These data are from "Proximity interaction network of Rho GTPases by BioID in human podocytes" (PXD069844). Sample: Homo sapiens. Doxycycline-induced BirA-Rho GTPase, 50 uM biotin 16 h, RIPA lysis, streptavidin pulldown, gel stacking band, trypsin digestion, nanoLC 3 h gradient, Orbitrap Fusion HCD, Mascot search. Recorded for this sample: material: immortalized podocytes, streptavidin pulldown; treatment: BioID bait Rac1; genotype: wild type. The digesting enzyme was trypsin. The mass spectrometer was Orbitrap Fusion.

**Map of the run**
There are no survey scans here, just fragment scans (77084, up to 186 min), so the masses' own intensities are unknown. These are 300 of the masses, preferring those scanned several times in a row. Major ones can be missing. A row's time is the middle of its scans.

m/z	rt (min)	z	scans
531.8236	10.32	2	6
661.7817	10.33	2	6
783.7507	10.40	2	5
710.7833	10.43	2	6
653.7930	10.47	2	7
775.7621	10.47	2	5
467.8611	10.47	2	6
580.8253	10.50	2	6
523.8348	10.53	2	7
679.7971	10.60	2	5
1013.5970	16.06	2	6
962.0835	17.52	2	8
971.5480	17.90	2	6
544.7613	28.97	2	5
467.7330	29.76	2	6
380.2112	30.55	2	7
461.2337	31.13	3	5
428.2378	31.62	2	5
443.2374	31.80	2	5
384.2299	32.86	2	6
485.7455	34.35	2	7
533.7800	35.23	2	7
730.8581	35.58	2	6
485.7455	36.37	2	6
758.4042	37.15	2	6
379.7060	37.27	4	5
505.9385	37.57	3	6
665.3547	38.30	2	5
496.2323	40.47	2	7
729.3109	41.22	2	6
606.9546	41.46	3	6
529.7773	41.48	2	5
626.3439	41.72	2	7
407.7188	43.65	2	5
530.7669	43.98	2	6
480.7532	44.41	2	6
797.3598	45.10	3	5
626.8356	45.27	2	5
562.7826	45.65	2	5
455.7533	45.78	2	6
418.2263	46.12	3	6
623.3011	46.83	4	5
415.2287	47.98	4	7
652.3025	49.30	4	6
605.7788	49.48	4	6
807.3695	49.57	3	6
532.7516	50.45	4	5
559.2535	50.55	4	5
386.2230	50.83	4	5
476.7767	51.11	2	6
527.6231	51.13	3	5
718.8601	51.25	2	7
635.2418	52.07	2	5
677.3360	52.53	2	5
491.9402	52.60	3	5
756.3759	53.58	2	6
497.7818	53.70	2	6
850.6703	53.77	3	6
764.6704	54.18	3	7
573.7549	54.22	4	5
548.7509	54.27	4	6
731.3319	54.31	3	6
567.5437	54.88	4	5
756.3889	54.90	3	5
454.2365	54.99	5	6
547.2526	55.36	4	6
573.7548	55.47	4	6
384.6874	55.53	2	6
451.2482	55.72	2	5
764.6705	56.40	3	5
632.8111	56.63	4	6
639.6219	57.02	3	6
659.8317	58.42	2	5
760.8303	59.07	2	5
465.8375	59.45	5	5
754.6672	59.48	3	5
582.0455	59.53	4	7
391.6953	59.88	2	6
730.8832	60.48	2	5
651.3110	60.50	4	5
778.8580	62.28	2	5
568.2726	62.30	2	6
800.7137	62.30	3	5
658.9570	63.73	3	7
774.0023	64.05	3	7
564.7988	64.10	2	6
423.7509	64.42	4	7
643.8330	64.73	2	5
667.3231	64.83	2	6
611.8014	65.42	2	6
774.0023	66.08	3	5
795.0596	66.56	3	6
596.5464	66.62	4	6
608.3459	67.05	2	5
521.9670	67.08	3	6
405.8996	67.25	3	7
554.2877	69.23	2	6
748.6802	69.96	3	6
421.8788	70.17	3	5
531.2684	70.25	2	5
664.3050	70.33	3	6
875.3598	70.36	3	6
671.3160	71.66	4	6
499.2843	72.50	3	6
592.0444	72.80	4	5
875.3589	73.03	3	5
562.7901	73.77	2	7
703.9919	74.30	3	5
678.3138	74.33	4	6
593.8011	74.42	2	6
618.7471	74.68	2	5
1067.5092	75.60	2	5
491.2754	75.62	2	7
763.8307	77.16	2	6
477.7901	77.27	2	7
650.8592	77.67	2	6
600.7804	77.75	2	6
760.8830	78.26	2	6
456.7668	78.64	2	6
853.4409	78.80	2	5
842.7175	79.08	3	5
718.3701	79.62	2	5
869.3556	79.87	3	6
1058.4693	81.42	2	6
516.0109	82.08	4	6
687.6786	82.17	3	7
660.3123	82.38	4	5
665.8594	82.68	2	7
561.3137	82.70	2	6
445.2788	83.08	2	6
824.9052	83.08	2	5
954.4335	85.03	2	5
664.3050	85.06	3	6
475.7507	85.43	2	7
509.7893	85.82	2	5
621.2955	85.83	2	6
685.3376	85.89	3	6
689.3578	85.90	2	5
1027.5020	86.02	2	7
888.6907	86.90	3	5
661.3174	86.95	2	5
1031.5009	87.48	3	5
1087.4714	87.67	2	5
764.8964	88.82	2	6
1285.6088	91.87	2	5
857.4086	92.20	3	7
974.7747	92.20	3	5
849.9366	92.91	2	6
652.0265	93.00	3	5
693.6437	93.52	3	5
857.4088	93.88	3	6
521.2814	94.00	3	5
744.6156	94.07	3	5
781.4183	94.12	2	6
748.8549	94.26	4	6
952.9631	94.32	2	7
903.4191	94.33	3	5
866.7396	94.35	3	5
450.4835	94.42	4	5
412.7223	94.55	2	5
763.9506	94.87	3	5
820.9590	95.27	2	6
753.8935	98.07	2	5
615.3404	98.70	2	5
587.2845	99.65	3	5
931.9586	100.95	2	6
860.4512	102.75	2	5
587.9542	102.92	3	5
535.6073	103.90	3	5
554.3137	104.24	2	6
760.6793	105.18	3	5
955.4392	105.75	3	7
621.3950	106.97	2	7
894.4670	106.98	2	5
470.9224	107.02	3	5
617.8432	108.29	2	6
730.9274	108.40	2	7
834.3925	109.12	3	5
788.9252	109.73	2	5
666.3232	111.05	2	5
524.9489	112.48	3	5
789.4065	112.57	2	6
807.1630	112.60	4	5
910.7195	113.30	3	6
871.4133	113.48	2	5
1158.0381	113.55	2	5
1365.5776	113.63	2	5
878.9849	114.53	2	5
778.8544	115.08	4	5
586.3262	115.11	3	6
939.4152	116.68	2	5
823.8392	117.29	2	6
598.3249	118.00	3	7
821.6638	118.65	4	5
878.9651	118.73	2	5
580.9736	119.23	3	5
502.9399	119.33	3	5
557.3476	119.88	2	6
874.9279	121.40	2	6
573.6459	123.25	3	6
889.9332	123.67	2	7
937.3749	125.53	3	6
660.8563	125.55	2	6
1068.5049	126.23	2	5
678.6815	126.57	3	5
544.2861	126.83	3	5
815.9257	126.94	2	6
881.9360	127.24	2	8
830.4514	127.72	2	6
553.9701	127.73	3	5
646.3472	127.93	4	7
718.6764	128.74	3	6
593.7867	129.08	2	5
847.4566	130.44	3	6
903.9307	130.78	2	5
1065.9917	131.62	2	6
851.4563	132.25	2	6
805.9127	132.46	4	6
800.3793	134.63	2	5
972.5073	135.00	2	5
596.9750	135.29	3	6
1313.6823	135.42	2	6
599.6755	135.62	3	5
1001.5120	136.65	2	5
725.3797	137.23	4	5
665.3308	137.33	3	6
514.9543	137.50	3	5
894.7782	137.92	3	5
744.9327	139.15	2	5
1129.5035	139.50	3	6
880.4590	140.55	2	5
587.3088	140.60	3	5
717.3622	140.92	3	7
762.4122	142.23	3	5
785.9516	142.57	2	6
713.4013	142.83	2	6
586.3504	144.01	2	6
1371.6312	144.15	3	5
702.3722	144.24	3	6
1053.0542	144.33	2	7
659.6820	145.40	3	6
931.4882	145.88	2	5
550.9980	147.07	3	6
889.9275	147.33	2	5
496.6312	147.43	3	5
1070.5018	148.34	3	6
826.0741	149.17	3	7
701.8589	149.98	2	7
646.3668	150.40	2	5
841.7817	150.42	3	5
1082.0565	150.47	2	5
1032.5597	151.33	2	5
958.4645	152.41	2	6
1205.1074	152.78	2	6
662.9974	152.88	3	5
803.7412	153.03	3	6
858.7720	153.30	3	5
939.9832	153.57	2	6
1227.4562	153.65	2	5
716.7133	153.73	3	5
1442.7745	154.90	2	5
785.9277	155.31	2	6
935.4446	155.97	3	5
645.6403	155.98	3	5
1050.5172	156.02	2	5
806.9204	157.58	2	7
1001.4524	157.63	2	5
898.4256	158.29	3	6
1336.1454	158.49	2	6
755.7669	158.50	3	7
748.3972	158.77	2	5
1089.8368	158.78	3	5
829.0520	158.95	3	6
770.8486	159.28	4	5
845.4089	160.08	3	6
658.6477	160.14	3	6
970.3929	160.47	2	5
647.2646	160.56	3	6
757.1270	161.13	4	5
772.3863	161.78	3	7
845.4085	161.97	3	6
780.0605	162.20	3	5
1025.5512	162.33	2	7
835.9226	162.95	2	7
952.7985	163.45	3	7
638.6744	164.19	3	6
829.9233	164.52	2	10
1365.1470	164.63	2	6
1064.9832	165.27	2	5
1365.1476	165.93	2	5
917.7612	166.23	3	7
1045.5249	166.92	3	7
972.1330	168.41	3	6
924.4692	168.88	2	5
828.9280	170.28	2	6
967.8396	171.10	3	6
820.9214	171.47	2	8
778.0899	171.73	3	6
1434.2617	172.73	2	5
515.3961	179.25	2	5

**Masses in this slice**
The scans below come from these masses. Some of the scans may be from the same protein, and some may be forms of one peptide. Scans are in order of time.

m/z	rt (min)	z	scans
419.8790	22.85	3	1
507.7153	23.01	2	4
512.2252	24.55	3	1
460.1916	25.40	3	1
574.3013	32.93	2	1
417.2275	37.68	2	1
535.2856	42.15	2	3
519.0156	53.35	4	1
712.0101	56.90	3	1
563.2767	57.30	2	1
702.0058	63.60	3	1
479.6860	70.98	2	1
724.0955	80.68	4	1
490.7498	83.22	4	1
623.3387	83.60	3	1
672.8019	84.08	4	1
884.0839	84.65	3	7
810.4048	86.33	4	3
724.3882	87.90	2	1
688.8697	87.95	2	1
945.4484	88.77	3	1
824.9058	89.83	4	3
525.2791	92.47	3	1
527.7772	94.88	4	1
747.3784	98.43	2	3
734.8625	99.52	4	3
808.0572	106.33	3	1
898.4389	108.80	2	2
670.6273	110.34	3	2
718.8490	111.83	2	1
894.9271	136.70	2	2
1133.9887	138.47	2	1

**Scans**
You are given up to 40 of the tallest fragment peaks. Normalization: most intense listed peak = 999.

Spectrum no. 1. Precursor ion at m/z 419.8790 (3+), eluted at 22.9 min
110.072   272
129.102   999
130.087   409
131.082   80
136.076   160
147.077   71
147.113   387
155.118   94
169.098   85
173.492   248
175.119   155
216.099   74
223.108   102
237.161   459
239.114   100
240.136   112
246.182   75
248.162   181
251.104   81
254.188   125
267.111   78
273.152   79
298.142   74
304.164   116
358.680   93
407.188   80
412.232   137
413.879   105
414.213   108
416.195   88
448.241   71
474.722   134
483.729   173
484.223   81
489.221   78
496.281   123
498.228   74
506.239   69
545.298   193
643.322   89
Peaks accounted for:
129.102,y1-H2O
130.087,y1-NH3
147.113,y1
110.072,imm(H)
136.076,imm(Y)
496.281,y4
240.136,b2-H2O
414.213,p-H2O+++ isotope
413.879,p-H2O+++
416.195,b7-H2O++
246.182,y2
506.239,b4-H2O
Best match: EKEHTHSYVK, probable
Source protein: Nostrin (NOSTRIN, Q8IVI9)

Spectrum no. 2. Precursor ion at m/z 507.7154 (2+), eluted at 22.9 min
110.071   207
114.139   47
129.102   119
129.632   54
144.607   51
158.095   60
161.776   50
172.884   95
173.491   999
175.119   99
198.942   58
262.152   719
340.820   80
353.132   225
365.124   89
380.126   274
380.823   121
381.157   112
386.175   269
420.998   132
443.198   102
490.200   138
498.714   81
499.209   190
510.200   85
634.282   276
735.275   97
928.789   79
Peaks accounted for:
634.282,y5
110.071,imm(H)
499.209,p-NH3++
381.157,b3
175.119,y1
510.200,b4
498.714,p-H2O++
158.095,y1-NH3
Best match: HDQENDTR, probable
Source protein: NFX1-type zinc finger-containing protein 1 (ZNFX1, Q9P2E3)

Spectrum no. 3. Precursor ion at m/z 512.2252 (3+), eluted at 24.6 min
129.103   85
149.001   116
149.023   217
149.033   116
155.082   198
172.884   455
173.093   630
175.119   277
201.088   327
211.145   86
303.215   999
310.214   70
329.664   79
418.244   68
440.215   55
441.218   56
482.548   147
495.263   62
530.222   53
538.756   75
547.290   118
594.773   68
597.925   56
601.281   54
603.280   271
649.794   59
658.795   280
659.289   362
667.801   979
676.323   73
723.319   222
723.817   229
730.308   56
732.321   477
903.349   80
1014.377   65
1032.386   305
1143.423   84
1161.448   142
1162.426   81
Peaks accounted for:
303.215,y2
667.801,y10++
173.093,a2
732.321,y11++
659.289,y5-NH3
201.088,b2
658.795,y10-H2O++
175.119,y1
603.280,y9++
723.817,y11-NH3++
723.319,y11-H2O++
547.290,y4
329.664,y5-H2O++
538.756,y8++
676.323,y5
418.244,y3
594.773,y9-NH3++
730.308,b6
530.222,int. EERD
Best match: AEEERDEEEDKR, confident
Source protein: Band 4.1-like protein 3 (EPB41L3, Q9Y2J2)

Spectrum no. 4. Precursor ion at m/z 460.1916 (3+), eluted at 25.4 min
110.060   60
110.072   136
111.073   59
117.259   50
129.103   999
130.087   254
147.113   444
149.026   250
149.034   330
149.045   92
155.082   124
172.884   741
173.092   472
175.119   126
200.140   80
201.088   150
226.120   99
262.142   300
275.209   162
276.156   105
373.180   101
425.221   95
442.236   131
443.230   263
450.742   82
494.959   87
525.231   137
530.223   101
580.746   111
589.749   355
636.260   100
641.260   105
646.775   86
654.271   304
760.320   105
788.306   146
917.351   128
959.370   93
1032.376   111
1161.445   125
Compared with scan 3, the neutral mass is about 156.10 Da lighter. Recurring here: that scan's b2. Moved by the same mass, divided by the ion's charge: scan 3's y2 to 147.113 (y1 here), y3 to 262.142 (y2 here), y9++ to 525.231 (y8++ here), y10++ to 589.749 (y9++ here), y11++ to 654.271 (y10++ here).
Peaks accounted for:
129.103,y1-H2O
173.092,a2
147.113,y1
589.749,y9++
654.271,y10++
262.142,y2
130.087,y1-NH3
201.088,b2
525.231,y8++
1161.445,y9-NH3
580.746,y9-H2O++
530.223,int. EERD
373.180,y3-H2O
Best match: AEEERDEEEDK, probable
Source protein: Band 4.1-like protein 3 (EPB41L3, Q9Y2J2)

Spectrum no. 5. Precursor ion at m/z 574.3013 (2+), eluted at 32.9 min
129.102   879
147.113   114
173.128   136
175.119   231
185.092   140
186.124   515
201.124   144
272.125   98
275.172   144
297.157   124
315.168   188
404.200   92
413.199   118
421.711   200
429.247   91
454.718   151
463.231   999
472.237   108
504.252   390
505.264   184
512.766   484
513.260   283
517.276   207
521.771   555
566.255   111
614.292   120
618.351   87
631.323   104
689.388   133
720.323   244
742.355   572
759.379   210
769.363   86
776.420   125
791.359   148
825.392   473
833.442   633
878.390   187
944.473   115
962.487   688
Peaks accounted for:
129.102,y1-H2O
962.487,y10
833.442,y9
186.124,b2
315.168,b3
505.264,y5
275.172,y3
201.124,y2-NH3
689.388,y7
776.420,y8
297.157,b3-H2O
944.473,y10-H2O
147.113,y1
618.351,y6
Best match: GKEGSALTEGAK, confident
Source protein: Band 4.1-like protein 3 (EPB41L3, Q9Y2J2)

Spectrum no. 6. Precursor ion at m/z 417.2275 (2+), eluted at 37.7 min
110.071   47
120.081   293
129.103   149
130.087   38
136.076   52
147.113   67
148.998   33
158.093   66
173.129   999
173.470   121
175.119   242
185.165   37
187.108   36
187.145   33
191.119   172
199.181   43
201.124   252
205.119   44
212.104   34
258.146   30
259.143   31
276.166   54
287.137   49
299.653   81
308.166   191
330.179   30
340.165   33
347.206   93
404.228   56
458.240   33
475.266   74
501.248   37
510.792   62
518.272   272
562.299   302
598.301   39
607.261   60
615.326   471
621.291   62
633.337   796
Peaks accounted for:
173.129,a2
633.337,y6
615.326,y6-H2O
562.299,y5
201.124,b2
175.119,y1
308.166,y6-H2O++
347.206,y3
475.266,y4
158.093,y1-NH3
276.166,y2
287.137,int. ASQ
458.240,y4-NH3
259.143,y2-NH3
330.179,y3-NH3
Best match: SLASQATR, confident
Source protein: ADP-ribosylation factor GTPase-activating protein 3 (ARFGAP3, Q9NP61)

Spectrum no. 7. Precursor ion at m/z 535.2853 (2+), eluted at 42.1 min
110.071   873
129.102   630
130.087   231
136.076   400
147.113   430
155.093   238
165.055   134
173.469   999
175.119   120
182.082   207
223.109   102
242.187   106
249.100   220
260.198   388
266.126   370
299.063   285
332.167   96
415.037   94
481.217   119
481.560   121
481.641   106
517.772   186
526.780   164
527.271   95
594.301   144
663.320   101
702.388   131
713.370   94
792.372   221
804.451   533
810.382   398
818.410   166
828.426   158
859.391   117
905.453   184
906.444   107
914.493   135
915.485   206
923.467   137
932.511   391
Peaks accounted for:
110.071,imm(H)
129.102,y1-H2O
804.451,y7
147.113,y1
810.382,b7
932.511,y8
260.198,y2
266.126,b2
130.087,y1-NH3
792.372,b7-H2O
249.100,b2-NH3
915.485,y8-NH3
905.453,b8-H2O
526.780,p-NH3++
594.301,b5
923.467,b8
914.493,y8-H2O
481.217,b4
906.444,b8-NH3
242.187,y2-H2O
663.320,b6-H2O
332.167,b6-H2O++
Best match: HQTNISELK, confident
Source protein: Band 4.1-like protein 3 (EPB41L3, Q9Y2J2)

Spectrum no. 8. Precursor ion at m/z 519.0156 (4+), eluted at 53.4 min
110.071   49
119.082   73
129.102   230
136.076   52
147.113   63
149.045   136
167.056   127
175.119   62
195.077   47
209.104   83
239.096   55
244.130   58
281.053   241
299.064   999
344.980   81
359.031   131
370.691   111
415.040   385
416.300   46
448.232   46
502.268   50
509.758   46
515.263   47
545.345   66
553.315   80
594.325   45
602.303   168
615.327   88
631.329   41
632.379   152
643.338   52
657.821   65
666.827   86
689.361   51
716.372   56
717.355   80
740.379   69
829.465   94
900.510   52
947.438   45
Peaks accounted for:
632.379,y5
615.327,y15+++
545.345,y4
175.119,y1
110.071,imm(H)
416.300,y3
Best match: TQDDLM[Oxidation]KHQTNISELKR, probable
Source protein: Band 4.1-like protein 3 (EPB41L3, Q9Y2J2)

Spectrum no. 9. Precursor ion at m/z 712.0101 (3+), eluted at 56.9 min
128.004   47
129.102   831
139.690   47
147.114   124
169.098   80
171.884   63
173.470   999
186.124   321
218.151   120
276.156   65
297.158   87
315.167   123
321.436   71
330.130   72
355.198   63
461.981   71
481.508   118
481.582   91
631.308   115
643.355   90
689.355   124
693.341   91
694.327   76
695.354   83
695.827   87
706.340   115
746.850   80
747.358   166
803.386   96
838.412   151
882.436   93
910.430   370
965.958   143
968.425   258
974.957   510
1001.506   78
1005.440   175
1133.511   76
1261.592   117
Peaks accounted for: no ion series assigned
Best match: unidentified

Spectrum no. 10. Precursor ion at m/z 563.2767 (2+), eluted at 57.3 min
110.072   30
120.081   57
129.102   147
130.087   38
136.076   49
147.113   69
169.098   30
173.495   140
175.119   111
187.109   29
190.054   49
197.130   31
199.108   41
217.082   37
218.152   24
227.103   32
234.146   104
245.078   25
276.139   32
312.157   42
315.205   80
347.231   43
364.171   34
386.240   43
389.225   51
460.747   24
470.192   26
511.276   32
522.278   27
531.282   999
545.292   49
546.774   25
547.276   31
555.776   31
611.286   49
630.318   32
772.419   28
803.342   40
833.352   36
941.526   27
Peaks accounted for: no ion series assigned
Best match: no peptide assigned

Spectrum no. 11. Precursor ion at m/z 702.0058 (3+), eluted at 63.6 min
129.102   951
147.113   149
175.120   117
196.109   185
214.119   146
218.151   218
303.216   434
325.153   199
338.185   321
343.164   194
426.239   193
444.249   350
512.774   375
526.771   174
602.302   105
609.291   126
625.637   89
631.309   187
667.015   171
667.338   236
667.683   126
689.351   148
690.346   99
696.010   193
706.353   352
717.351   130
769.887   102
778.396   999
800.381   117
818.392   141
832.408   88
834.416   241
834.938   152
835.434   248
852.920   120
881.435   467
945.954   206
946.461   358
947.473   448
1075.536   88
Peaks accounted for:
129.102,y1-H2O
881.435,y18++
946.461,y19++ isotope
218.151,y2
945.954,y19++
325.153,b3-H2O
343.164,b3
696.010,p-H2O+++
196.109,b2-H2O
147.113,y1
689.351,y7
214.119,b2
818.392,y8
717.351,y14++
852.920,y17++
800.381,y8-H2O
602.302,y12++
1075.536,y10
Best match: [Formyl]-GKEGSALTEGAKEEGGEEVAK, likely; or GK[Formyl]EGSALTEGAKEEGGEEVAK, unlikely
Source protein: Band 4.1-like protein 3 (EPB41L3, Q9Y2J2)

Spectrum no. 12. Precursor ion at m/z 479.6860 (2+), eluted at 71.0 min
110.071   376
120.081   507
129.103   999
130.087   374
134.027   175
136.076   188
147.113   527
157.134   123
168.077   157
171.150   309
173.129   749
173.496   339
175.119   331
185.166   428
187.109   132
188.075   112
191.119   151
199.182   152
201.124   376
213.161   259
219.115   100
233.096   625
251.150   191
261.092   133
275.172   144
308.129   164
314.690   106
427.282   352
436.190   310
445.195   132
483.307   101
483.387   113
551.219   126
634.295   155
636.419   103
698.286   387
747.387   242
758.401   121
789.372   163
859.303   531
Peaks accounted for:
129.103,y1-H2O
233.096,a2
859.303,y7
147.113,y1
120.081,imm(F)
698.286,y6
201.124,y2-NH3
130.087,y1-NH3
436.190,y4
275.172,y3
261.092,b2
551.219,y5
Best match: VC[Carboxymethyl]FDC[Carboxymethyl]GAK, confident
Source protein: ADP-ribosylation factor GTPase-activating protein 3 (ARFGAP3, Q9NP61)

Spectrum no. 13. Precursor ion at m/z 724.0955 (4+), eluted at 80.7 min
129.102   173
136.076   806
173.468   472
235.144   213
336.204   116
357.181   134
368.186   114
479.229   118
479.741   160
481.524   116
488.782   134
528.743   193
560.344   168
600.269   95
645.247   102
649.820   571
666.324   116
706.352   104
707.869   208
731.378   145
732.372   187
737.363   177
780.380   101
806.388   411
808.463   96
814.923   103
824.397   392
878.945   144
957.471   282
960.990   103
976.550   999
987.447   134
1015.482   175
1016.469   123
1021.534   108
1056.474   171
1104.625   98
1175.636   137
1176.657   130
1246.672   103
Peaks accounted for:
976.550,y9
136.076,imm(Y)
806.388,b9-H2O
824.397,b9
707.869,y14-H2O++
528.743,b11-H2O++
737.363,b8
129.102,y1-H2O
1056.474,b11-H2O
560.344,y5
1175.636,y11
987.447,b10
488.782,y9++
336.204,b3
666.324,b7
1246.672,y12
780.380,y16-NH3++
1104.625,y10
808.463,y7
Best match: VVHASGDASYSAGDSGDAAAQPAFTGIK[Carboxymethyl]GK, unlikely
Source protein: Band 4.1-like protein 3 (EPB41L3, Q9Y2J2), if the peptide is right

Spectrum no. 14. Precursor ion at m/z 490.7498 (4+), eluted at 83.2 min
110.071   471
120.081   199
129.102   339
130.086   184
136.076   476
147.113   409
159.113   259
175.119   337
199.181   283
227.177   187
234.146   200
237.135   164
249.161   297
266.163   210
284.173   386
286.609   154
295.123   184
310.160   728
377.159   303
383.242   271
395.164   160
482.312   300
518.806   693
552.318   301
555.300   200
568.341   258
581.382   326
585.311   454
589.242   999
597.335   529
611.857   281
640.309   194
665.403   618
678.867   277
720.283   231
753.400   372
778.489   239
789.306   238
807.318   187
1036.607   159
Peaks accounted for:
589.242,b5-H2O
518.806,y7++
110.071,imm(H)
147.113,y1
284.173,y2
129.102,y1-H2O
581.382,y5
377.159,b3-H2O
482.312,y4
611.857,y9++
383.242,y3
568.341,y8++
720.283,b6-H2O
266.163,y2-H2O
555.300,int. VTK[Biotin]
807.318,b7-H2O
295.123,b5-H2O++
130.086,y1-NH3
237.135,int. VH
395.164,b3
1036.607,y7
Best match: EQHPDMSVTK[Biotin]VVVHK, probable
Source protein: Band 4.1-like protein 3 (EPB41L3, Q9Y2J2)

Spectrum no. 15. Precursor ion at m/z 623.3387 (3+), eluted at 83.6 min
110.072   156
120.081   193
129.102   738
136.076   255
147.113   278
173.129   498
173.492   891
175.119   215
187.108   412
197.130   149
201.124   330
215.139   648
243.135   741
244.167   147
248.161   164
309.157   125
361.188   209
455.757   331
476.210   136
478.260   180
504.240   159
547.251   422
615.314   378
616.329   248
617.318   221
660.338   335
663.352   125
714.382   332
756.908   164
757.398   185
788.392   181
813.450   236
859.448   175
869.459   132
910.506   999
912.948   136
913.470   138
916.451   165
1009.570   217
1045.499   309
Peaks accounted for:
910.506,y8
243.135,b2
129.102,y1-H2O
215.139,a2
173.129,int. IS-CO
615.314,y5
714.382,y6
455.757,y8++
201.124,int. IS
147.113,y1
813.450,y7
1009.570,y9
478.260,y4
859.448,b7
248.161,y2
756.908,y13++
110.072,imm(H)
197.130,int. VP
869.459,y15-NH3++
663.352,int. PVVHTE
Best match: LEISTK[Carboxymethyl]EVPVVHTETK, likely
Source protein: Band 4.1-like protein 3 (EPB41L3, Q9Y2J2), if the peptide is right

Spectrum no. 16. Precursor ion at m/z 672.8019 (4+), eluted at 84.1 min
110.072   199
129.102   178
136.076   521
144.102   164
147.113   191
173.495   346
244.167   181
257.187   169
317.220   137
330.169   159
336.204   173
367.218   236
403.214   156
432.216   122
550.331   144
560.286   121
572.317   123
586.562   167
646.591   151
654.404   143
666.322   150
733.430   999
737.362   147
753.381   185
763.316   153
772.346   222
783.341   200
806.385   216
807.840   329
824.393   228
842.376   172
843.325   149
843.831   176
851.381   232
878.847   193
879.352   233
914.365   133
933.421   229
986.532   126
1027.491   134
Peaks accounted for:
733.430,y7
136.076,imm(Y)
367.218,y7++
879.352,b19++ isotope
851.381,y18++
824.393,b9
772.346,y16++
806.385,b9-H2O
110.072,imm(H)
878.847,b19++
147.113,y1
129.102,y1-H2O
843.831,b18++ isotope
336.204,b3
842.376,y18-H2O++
666.322,b7
843.325,b18++
737.362,b8
317.220,y3
914.365,b20++
986.532,y10-NH3
Best match: VVHASGDASYSAGDSGDAAAQPAFTGIK with a calcium ion in place of two protons (+37.947 Da) (unlocalised), possible
Source protein: Band 4.1-like protein 3 (EPB41L3, Q9Y2J2), if the peptide is right

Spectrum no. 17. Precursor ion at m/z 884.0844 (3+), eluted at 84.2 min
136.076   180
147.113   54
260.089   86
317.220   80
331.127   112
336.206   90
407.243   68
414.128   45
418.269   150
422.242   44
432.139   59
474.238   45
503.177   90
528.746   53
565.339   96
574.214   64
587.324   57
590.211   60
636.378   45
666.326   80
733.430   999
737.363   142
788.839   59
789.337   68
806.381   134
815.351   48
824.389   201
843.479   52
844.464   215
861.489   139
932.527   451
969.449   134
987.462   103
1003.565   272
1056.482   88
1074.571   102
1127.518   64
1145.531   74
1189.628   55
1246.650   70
Peaks accounted for:
733.430,y7
932.527,y9
1003.565,y10
844.464,y8-NH3
824.389,b9
136.076,imm(Y)
418.269,y4
737.363,b8
861.489,y8
806.381,b9-H2O
969.449,b10-H2O
331.127,int. ASGD
987.462,b10
565.339,y5
336.206,b3
1056.482,b11-H2O
260.089,int. SGD
317.220,y3
666.326,b7
1145.531,b12
1246.650,y13
407.243,b4
789.337,b17++ isotope
1127.518,b12-H2O
788.839,b17++
587.324,int. PAFTGI
1189.628,y12
147.113,y1
528.746,b11-H2O++
843.479,y8-H2O
815.351,b18-H2O++
636.378,y6
474.238,int. PAFTG
422.242,y8-H2O++
Best match: VVHASGDASYSAGDSGDAAAQPAFTGIK, confident
Source protein: Band 4.1-like protein 3 (EPB41L3, Q9Y2J2)

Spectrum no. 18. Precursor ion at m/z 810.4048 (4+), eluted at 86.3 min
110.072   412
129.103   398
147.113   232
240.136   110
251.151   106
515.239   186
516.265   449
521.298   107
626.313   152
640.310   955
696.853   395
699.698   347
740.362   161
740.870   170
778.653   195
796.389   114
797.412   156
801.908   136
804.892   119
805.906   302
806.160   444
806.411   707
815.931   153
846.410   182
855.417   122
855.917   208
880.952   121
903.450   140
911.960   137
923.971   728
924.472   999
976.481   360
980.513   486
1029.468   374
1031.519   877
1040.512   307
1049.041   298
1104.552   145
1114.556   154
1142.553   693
Peaks accounted for:
924.472,y16++ isotope
640.310,b11++
1031.519,y9
923.971,y16++
806.411,p-NH3++++ isotope
1142.553,b10
980.513,y17++
516.265,y9++
806.160,p-NH3++++
110.072,imm(H)
129.103,y1-H2O
696.853,b12++
1029.468,b9
976.481,b17++
699.698,y18+++
1040.512,b18++
805.906,p-H2O++++
1049.041,y18++
147.113,y1
855.917,b15++ isotope
515.239,b9++
846.410,b15-H2O++
740.870,b13++ isotope
740.362,b13++
797.412,y7
1114.556,a10
815.931,y14++
1104.552,b19++
903.450,b16-NH3++
911.960,b16++
855.417,b15++
804.892,b14++
521.298,y5
251.151,int. IH
Best match: ERQEEQSAAIHISETLEQKPHFESSTVK, confident
Source protein: Band 4.1-like protein 3 (EPB41L3, Q9Y2J2)

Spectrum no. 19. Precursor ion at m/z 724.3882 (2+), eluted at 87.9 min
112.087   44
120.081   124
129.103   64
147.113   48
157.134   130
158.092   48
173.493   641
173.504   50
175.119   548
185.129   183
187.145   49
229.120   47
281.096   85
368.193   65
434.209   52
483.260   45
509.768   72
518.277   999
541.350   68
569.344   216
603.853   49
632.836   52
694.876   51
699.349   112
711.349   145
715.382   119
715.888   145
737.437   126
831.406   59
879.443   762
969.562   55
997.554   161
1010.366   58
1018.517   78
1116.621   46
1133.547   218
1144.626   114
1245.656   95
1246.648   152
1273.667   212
Peaks accounted for:
518.277,y8++
879.443,y7
175.119,y1
1133.547,y9-NH3
569.344,b5
1273.667,b11
185.129,b2
997.554,b9
711.349,y5
715.888,p-NH3++
157.134,a2
737.437,b7
120.081,imm(F)
715.382,p-H2O++
1144.626,b10
1245.656,y10-H2O
1018.517,y8-NH3
509.768,y8-NH3++
541.350,a5
969.562,a9
434.209,y3-NH3
158.092,y1-NH3
229.120,int. ID
1116.621,a10
112.087,imm(R-NH3)
Best match: ALIDRPAPYFER, confident
Source protein: Band 4.1-like protein 3 (EPB41L3, Q9Y2J2)

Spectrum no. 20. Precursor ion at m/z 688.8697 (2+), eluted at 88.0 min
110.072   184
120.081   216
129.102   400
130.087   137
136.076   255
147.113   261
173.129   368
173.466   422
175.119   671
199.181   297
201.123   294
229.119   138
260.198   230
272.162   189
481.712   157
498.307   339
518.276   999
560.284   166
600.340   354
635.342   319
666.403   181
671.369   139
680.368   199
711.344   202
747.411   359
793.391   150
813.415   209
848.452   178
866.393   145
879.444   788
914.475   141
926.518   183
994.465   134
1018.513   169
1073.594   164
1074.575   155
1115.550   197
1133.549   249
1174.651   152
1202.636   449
Compared with scan 19, the neutral mass is about 71.04 Da lighter. The peaks in common include that scan's y1, y5, y7 and y8++. Shifted by that mass: that scan's b5 to 498.307 (b4 here), b7 to 666.403 (b6 here), b9 to 926.518 (b8 here), b10 to 1073.594 (b9 here), b11 to 1202.636 (b10 here).
Peaks accounted for:
518.276,y8++
879.444,y7
175.119,y1
1202.636,b10
498.307,b4
199.181,a2
201.123,int. ID-CO
136.076,imm(Y)
1133.549,y9-NH3
120.081,imm(F)
711.344,y5
680.368,p-NH3++
926.518,b8
666.403,b6
1018.513,y8-NH3
1073.594,b9
229.119,int. ID
Best match: LIDRPAPYFER, confident
Source protein: Band 4.1-like protein 3 (EPB41L3, Q9Y2J2)

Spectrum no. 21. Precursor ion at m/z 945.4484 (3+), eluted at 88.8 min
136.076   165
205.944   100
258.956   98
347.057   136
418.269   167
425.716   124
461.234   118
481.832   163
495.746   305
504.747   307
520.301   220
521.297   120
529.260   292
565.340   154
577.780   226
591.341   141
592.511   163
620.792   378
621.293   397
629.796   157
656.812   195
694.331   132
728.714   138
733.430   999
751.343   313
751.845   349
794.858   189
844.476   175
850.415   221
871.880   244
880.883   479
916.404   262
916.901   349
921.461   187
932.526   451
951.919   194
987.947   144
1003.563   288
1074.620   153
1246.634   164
Compared with scan 17, the neutral mass is about 184.09 Da heavier. The peaks in common include scan 17's y4, y5, y7, y9 and y10. Moved by the same mass, divided by the ion's charge: scan 17's b3 to 520.301 (b4 here), b4 to 591.341 (b5 here), b7 to 850.415 (b8 here), b8 to 921.461 (b9 here), b17++ to 880.883 (b18++ here).
Peaks accounted for:
733.430,y7
880.883,b18++
932.526,y9
621.293,b12-H2O++ isotope
620.792,b12-H2O++
916.901,b19++ isotope
751.845,b15++ isotope
751.343,b15++
504.747,b10++
495.746,b10-H2O++
1003.563,y10
916.404,b19++
871.880,b18-H2O++
850.415,b8
520.301,b4
951.919,b20++
794.858,b16++
921.461,b9
418.269,y4
136.076,imm(Y)
629.796,b12++
565.340,y5
591.341,b5
425.716,b8++
461.234,b9++
Best match: [Formyl]-RVVHASGDASYSAGDSGDAAAQPAFTGIK, probable
Source protein: Band 4.1-like protein 3 (EPB41L3, Q9Y2J2)

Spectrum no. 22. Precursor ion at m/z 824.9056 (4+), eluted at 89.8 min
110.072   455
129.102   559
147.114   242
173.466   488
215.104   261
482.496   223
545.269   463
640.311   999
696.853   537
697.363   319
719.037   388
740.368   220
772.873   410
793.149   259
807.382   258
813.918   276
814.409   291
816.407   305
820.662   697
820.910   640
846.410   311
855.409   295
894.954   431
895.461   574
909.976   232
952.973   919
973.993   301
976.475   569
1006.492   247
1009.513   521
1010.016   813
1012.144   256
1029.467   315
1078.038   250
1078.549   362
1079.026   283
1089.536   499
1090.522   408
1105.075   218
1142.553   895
Peaks accounted for: no ion series assigned
Best match: unknown

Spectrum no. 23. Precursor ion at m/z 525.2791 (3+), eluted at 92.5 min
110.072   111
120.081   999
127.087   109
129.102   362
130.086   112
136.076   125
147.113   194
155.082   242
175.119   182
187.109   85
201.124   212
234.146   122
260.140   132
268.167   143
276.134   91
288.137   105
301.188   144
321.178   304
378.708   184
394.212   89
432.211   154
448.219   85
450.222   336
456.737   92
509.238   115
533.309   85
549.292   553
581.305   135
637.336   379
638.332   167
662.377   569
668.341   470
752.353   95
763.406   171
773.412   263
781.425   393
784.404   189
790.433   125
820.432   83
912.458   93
Peaks accounted for:
120.081,imm(F)
662.377,y6
549.292,y5
637.336,b5
129.102,y1-H2O
450.222,y4
321.178,y3
773.412,y7-NH3
147.113,y1
784.404,b6
432.211,y4-H2O
790.433,y7
234.146,y2
130.086,y1-NH3
110.072,imm(H)
912.458,b7
456.737,b7++
276.134,int. FQ
448.219,b7-NH3++
Best match: K[Carboxymethyl]HEALFQLVESSK, likely
Source protein: Nostrin (NOSTRIN, Q8IVI9), if the peptide is right

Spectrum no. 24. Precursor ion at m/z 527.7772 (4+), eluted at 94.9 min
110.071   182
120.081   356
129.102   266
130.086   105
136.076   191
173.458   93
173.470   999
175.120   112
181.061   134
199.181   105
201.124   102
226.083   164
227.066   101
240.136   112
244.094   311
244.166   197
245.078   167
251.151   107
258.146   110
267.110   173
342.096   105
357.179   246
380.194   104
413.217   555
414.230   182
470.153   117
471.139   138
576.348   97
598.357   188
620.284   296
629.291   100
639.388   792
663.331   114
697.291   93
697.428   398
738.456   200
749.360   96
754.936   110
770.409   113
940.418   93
Peaks accounted for:
639.388,y5
413.217,y3
244.094,b2
620.284,b11-H2O++
129.102,y1-H2O
357.179,int. ELN
738.456,y6
110.071,imm(H)
267.110,int. HE
245.078,int. DE
226.083,b2-H2O
471.139,b4-NH3
470.153,b4-H2O
258.146,y2-H2O
251.151,int. IH
130.086,y1-NH3
342.096,b3-NH3
380.194,int. IHE
227.066,b2-NH3
629.291,b11++
576.348,y10++
697.291,b6-H2O
Best match: QDDELNLEKGDIVIIHEK, probable
Source protein: Nostrin (NOSTRIN, Q8IVI9)

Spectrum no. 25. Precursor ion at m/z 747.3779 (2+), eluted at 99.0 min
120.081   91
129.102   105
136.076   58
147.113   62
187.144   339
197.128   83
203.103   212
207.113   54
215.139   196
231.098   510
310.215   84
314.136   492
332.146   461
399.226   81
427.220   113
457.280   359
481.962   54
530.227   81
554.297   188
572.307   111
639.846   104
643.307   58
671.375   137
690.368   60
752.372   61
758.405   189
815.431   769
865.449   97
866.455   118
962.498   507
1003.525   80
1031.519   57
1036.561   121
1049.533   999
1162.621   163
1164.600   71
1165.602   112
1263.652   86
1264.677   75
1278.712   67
Peaks accounted for:
1049.533,y11
815.431,y9
231.098,b2
962.498,y10
314.136,b3-H2O
332.146,b3
457.280,y5
187.144,int. TI-CO
203.103,a2
215.139,int. TI
758.405,y8
554.297,y6-H2O
1162.621,y12
671.375,y7
427.220,b4-H2O
572.307,y6
129.102,y1-H2O
120.081,imm(F)
1263.652,y13
197.128,int. TI-H2O
147.113,y1
1031.519,y11-H2O
Best match: TETISFGSVS[Formyl]PGGVK, probable
Source protein: Band 4.1-like protein 3 (EPB41L3, Q9Y2J2)

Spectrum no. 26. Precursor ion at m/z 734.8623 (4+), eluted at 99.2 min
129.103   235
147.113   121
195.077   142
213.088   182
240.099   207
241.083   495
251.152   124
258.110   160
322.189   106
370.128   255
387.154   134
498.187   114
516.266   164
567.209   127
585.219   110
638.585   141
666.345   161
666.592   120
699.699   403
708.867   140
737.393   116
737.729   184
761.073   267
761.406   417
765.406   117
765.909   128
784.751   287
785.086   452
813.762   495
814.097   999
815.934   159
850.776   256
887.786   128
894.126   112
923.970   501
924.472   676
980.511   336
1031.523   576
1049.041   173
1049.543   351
Compared with scan 18, this peptide measures about 302.17 Da lighter. Recurring here: that scan's y1, y9, y9++, y14++, y16++, y17++, y18++ and y18+++.
Peaks accounted for:
814.097,y22+++ isotope
924.472,y16++ isotope
1031.523,y9
923.970,y16++
241.083,b2
813.762,y22+++
785.086,y21+++ isotope
761.406,y20+++ isotope
699.699,y18+++
1049.543,y18++ isotope
980.511,y17++
784.751,y21+++
761.073,y20+++
370.128,b3
129.103,y1-H2O
240.099,int. EQ-H2O
737.729,y19+++ isotope
213.088,a2
1049.041,y18++
516.266,y9++
258.110,int. EQ
815.934,y14++
708.867,y12++
387.154,int. EEQ
765.909,y13++ isotope
567.209,b5-H2O
251.152,int. IH
147.113,y1
765.406,y13++
737.393,y19+++
498.187,b4
585.219,b5
322.189,int. AIH
Best match: [Gln->pyro-Glu]-QEEQSAAIHISETLEQKPHFESSTVK, confident
Source protein: Band 4.1-like protein 3 (EPB41L3, Q9Y2J2)

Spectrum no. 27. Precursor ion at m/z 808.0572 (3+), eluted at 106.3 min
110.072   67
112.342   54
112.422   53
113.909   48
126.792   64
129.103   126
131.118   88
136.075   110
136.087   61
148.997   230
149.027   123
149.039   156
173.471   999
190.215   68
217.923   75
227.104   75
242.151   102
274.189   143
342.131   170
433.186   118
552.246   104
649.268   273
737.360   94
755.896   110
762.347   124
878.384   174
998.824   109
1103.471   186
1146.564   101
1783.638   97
Peaks accounted for:
649.268,y5
1103.471,y9
342.131,int. DPE
762.347,y6
433.186,y3
552.246,y9++
242.151,b2
110.072,imm(H)
Best match: LQELNAHIVVSDPEDITDC[Carboxymethyl]PR, probable
Source protein: Serine/threonine-protein kinase N2 (PKN2, Q16513)

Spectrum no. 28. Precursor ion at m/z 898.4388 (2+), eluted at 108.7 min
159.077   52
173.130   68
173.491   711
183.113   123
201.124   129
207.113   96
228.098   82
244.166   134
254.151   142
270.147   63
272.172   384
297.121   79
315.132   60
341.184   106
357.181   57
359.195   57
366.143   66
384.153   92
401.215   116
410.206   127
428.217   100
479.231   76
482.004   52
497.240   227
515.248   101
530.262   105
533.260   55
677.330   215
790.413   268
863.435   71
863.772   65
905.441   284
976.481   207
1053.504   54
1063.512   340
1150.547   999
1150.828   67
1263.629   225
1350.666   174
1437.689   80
Peaks accounted for:
1150.547,y10
272.172,y2
1063.512,y9
905.441,y7
790.413,y6
1263.629,y11
677.330,y5
976.481,y8
1350.666,y12
254.151,b3-H2O
244.166,a3
201.124,b2
183.113,b2-H2O
401.215,y3
341.184,b4-H2O
530.262,y4
515.248,b6-H2O
428.217,b5-H2O
1437.689,y13
173.130,a2
359.195,b4
533.260,b6
159.077,int. SA
Best match: LSASSSISSADLFEEPR, confident
Source protein: ADP-ribosylation factor GTPase-activating protein 3 (ARFGAP3, Q9NP61)

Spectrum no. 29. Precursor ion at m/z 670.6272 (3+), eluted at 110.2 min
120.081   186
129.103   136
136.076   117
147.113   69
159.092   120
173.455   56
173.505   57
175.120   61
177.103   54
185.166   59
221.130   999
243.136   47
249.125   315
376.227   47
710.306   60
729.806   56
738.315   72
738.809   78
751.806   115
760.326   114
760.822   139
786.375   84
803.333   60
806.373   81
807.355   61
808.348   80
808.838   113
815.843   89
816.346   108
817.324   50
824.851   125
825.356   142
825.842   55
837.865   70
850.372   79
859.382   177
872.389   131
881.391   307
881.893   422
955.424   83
Peaks accounted for:
221.130,a2
881.893,y15++ isotope
249.125,b2
881.391,y15++
120.081,imm(F)
825.356,y14++ isotope
760.822,y13++ isotope
129.103,y1-H2O
872.389,y15-H2O++
824.851,y14++
159.092,imm(W)
751.806,y13-NH3++
760.326,y13++
816.346,y14-NH3++
815.843,y14-H2O++
806.373,y6
147.113,y1
243.136,int. LE
Best match: TFLETSTDTAVTNEWEK, carrying a calcium ion in place of two protons (+37.947 Da) at an undetermined site, possible
Source protein: Band 4.1-like protein 3 (EPB41L3, Q9Y2J2), if the peptide is right

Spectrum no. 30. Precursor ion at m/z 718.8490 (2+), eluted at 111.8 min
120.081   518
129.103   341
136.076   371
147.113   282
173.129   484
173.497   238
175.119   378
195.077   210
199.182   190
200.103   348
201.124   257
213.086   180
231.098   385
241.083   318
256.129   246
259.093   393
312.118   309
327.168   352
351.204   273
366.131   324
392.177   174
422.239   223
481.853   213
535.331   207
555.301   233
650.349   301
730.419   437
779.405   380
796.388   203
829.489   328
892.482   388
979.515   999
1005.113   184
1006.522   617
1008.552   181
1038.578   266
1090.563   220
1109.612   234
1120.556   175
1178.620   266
Peaks accounted for:
979.515,y9
120.081,imm(F)
173.129,int. SL-CO
259.093,b2
892.482,y8
231.098,a2
779.405,y7
200.103,int. AQ
129.103,y1-H2O
241.083,b2-H2O
312.118,b3-H2O
650.349,y6
147.113,y1
351.204,y3
1178.620,y11
201.124,int. SL
422.239,y4
1090.563,y10-NH3
535.331,y5
Best match: EEAQSLEDLAGFK, confident
Source protein: Proliferation marker protein Ki-67 (MKI67, P46013)

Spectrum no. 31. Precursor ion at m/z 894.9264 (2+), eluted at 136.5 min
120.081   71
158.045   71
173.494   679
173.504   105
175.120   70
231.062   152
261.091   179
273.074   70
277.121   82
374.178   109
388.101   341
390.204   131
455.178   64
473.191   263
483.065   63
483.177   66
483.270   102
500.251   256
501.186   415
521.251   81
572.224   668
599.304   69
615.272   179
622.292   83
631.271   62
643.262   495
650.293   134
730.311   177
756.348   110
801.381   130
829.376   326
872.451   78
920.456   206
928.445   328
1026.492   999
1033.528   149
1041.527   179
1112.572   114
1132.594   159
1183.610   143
Peaks accounted for:
1026.492,y10
261.091,b2
650.293,b5
390.204,int. IFE
801.381,y7
374.178,b3
622.292,a5
521.251,b4
120.081,imm(F)
175.120,y1
Best match: C[Carboxymethyl]VIFEIPGAPDDEAVR, probable
Source protein: Splicing factor 45 (RBM17, Q96I25)

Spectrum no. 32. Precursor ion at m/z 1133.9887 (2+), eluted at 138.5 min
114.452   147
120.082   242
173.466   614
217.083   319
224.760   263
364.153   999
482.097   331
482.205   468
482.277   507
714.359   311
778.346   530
Peaks accounted for:
364.153,b3
778.346,y7
217.083,b2
120.082,imm(F)
Best match: SEFLLTDYFEEDPNSAM[Oxidation]DK, possible
Source protein: Nostrin (NOSTRIN, Q8IVI9), if the peptide is right

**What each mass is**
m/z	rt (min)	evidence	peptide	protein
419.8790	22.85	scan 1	EKEHTHSYVK	NOSTRIN
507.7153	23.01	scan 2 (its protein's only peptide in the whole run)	HDQENDTR	ZNFX1 (rests on one peptide)
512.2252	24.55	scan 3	AEEERDEEEDKR	EPB41L3
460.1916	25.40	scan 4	AEEERDEEEDK	EPB41L3
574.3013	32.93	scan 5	GKEGSALTEGAK	EPB41L3
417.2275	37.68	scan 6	SLASQATR	ARFGAP3
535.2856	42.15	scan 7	HQTNISELK	EPB41L3
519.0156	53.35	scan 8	TQDDLM[Oxidation]KHQTNISELKR	EPB41L3
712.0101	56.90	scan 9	unlabelled	-
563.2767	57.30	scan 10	unlabelled	-
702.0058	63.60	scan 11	[Formyl]-GKEGSALTEGAKEEGGEEVAK (site uncertain)	EPB41L3
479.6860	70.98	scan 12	VC[Carboxymethyl]FDC[Carboxymethyl]GAK	ARFGAP3
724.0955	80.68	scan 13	VVHASGDASYSAGDSGDAAAQPAFTGIK[Carboxymethyl]GK (only a guess)	EPB41L3, if the peptide is right
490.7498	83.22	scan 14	EQHPDMSVTK[Biotin]VVVHK	EPB41L3
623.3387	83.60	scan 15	LEISTK[Carboxymethyl]EVPVVHTETK (uncertain)	EPB41L3, if the peptide is right
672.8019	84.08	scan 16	VVHASGDASYSAGDSGDAAAQPAFTGIK and a calcium ion in place of two protons (+37.947 Da), position not fixed by the fragments (only a guess)	EPB41L3, if the peptide is right
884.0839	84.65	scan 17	VVHASGDASYSAGDSGDAAAQPAFTGIK	EPB41L3
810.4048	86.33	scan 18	ERQEEQSAAIHISETLEQKPHFESSTVK	EPB41L3
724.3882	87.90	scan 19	ALIDRPAPYFER	EPB41L3
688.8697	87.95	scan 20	LIDRPAPYFER	EPB41L3
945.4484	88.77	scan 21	[Formyl]-RVVHASGDASYSAGDSGDAAAQPAFTGIK	EPB41L3
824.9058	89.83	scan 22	unlabelled	-
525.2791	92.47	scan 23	K[Carboxymethyl]HEALFQLVESSK (uncertain)	NOSTRIN, if the peptide is right
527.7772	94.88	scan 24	QDDELNLEKGDIVIIHEK	NOSTRIN
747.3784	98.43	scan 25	TETISFGSVS[Formyl]PGGVK	EPB41L3
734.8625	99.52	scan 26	[Gln->pyro-Glu]-QEEQSAAIHISETLEQKPHFESSTVK	EPB41L3
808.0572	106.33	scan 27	LQELNAHIVVSDPEDITDC[Carboxymethyl]PR	PKN2
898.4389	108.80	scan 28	LSASSSISSADLFEEPR	ARFGAP3
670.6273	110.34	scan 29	TFLETSTDTAVTNEWEK, carrying a calcium ion in place of two protons (+37.947 Da) at an undetermined site (only a guess)	EPB41L3, if the peptide is right
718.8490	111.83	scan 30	EEAQSLEDLAGFK	MKI67
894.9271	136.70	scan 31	C[Carboxymethyl]VIFEIPGAPDDEAVR	RBM17
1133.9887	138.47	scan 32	SEFLLTDYFEEDPNSAM[Oxidation]DK (uncertain)	NOSTRIN, if the peptide is right

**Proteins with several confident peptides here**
- Scans 1 and 24: 2 peptides of Nostrin (NOSTRIN, Q8IVI9). These scans cover residues 392-401 and 453-470 of its 506 residues. Scans 23 and 32 may belong here too.
- Scans 3, 4, 5, 7, 8, 11, 14, 17, 18, 19, 20, 21, 25 and 26: 14 peptides of Band 4.1-like protein 3 (EPB41L3, Q9Y2J2). These scans cover residues 421-432, 474-485, 724-740, 862-911, 925-967 and 1062-1076 of its 1087 residues. Scans 13, 15, 16 and 29 may belong here too.
- Scans 6, 12 and 28: 3 peptides of ADP-ribosylation factor GTPase-activating protein 3 (ARFGAP3, Q9NP61). These scans cover residues 24-31, 119-126 and 450-466 of its 516 residues.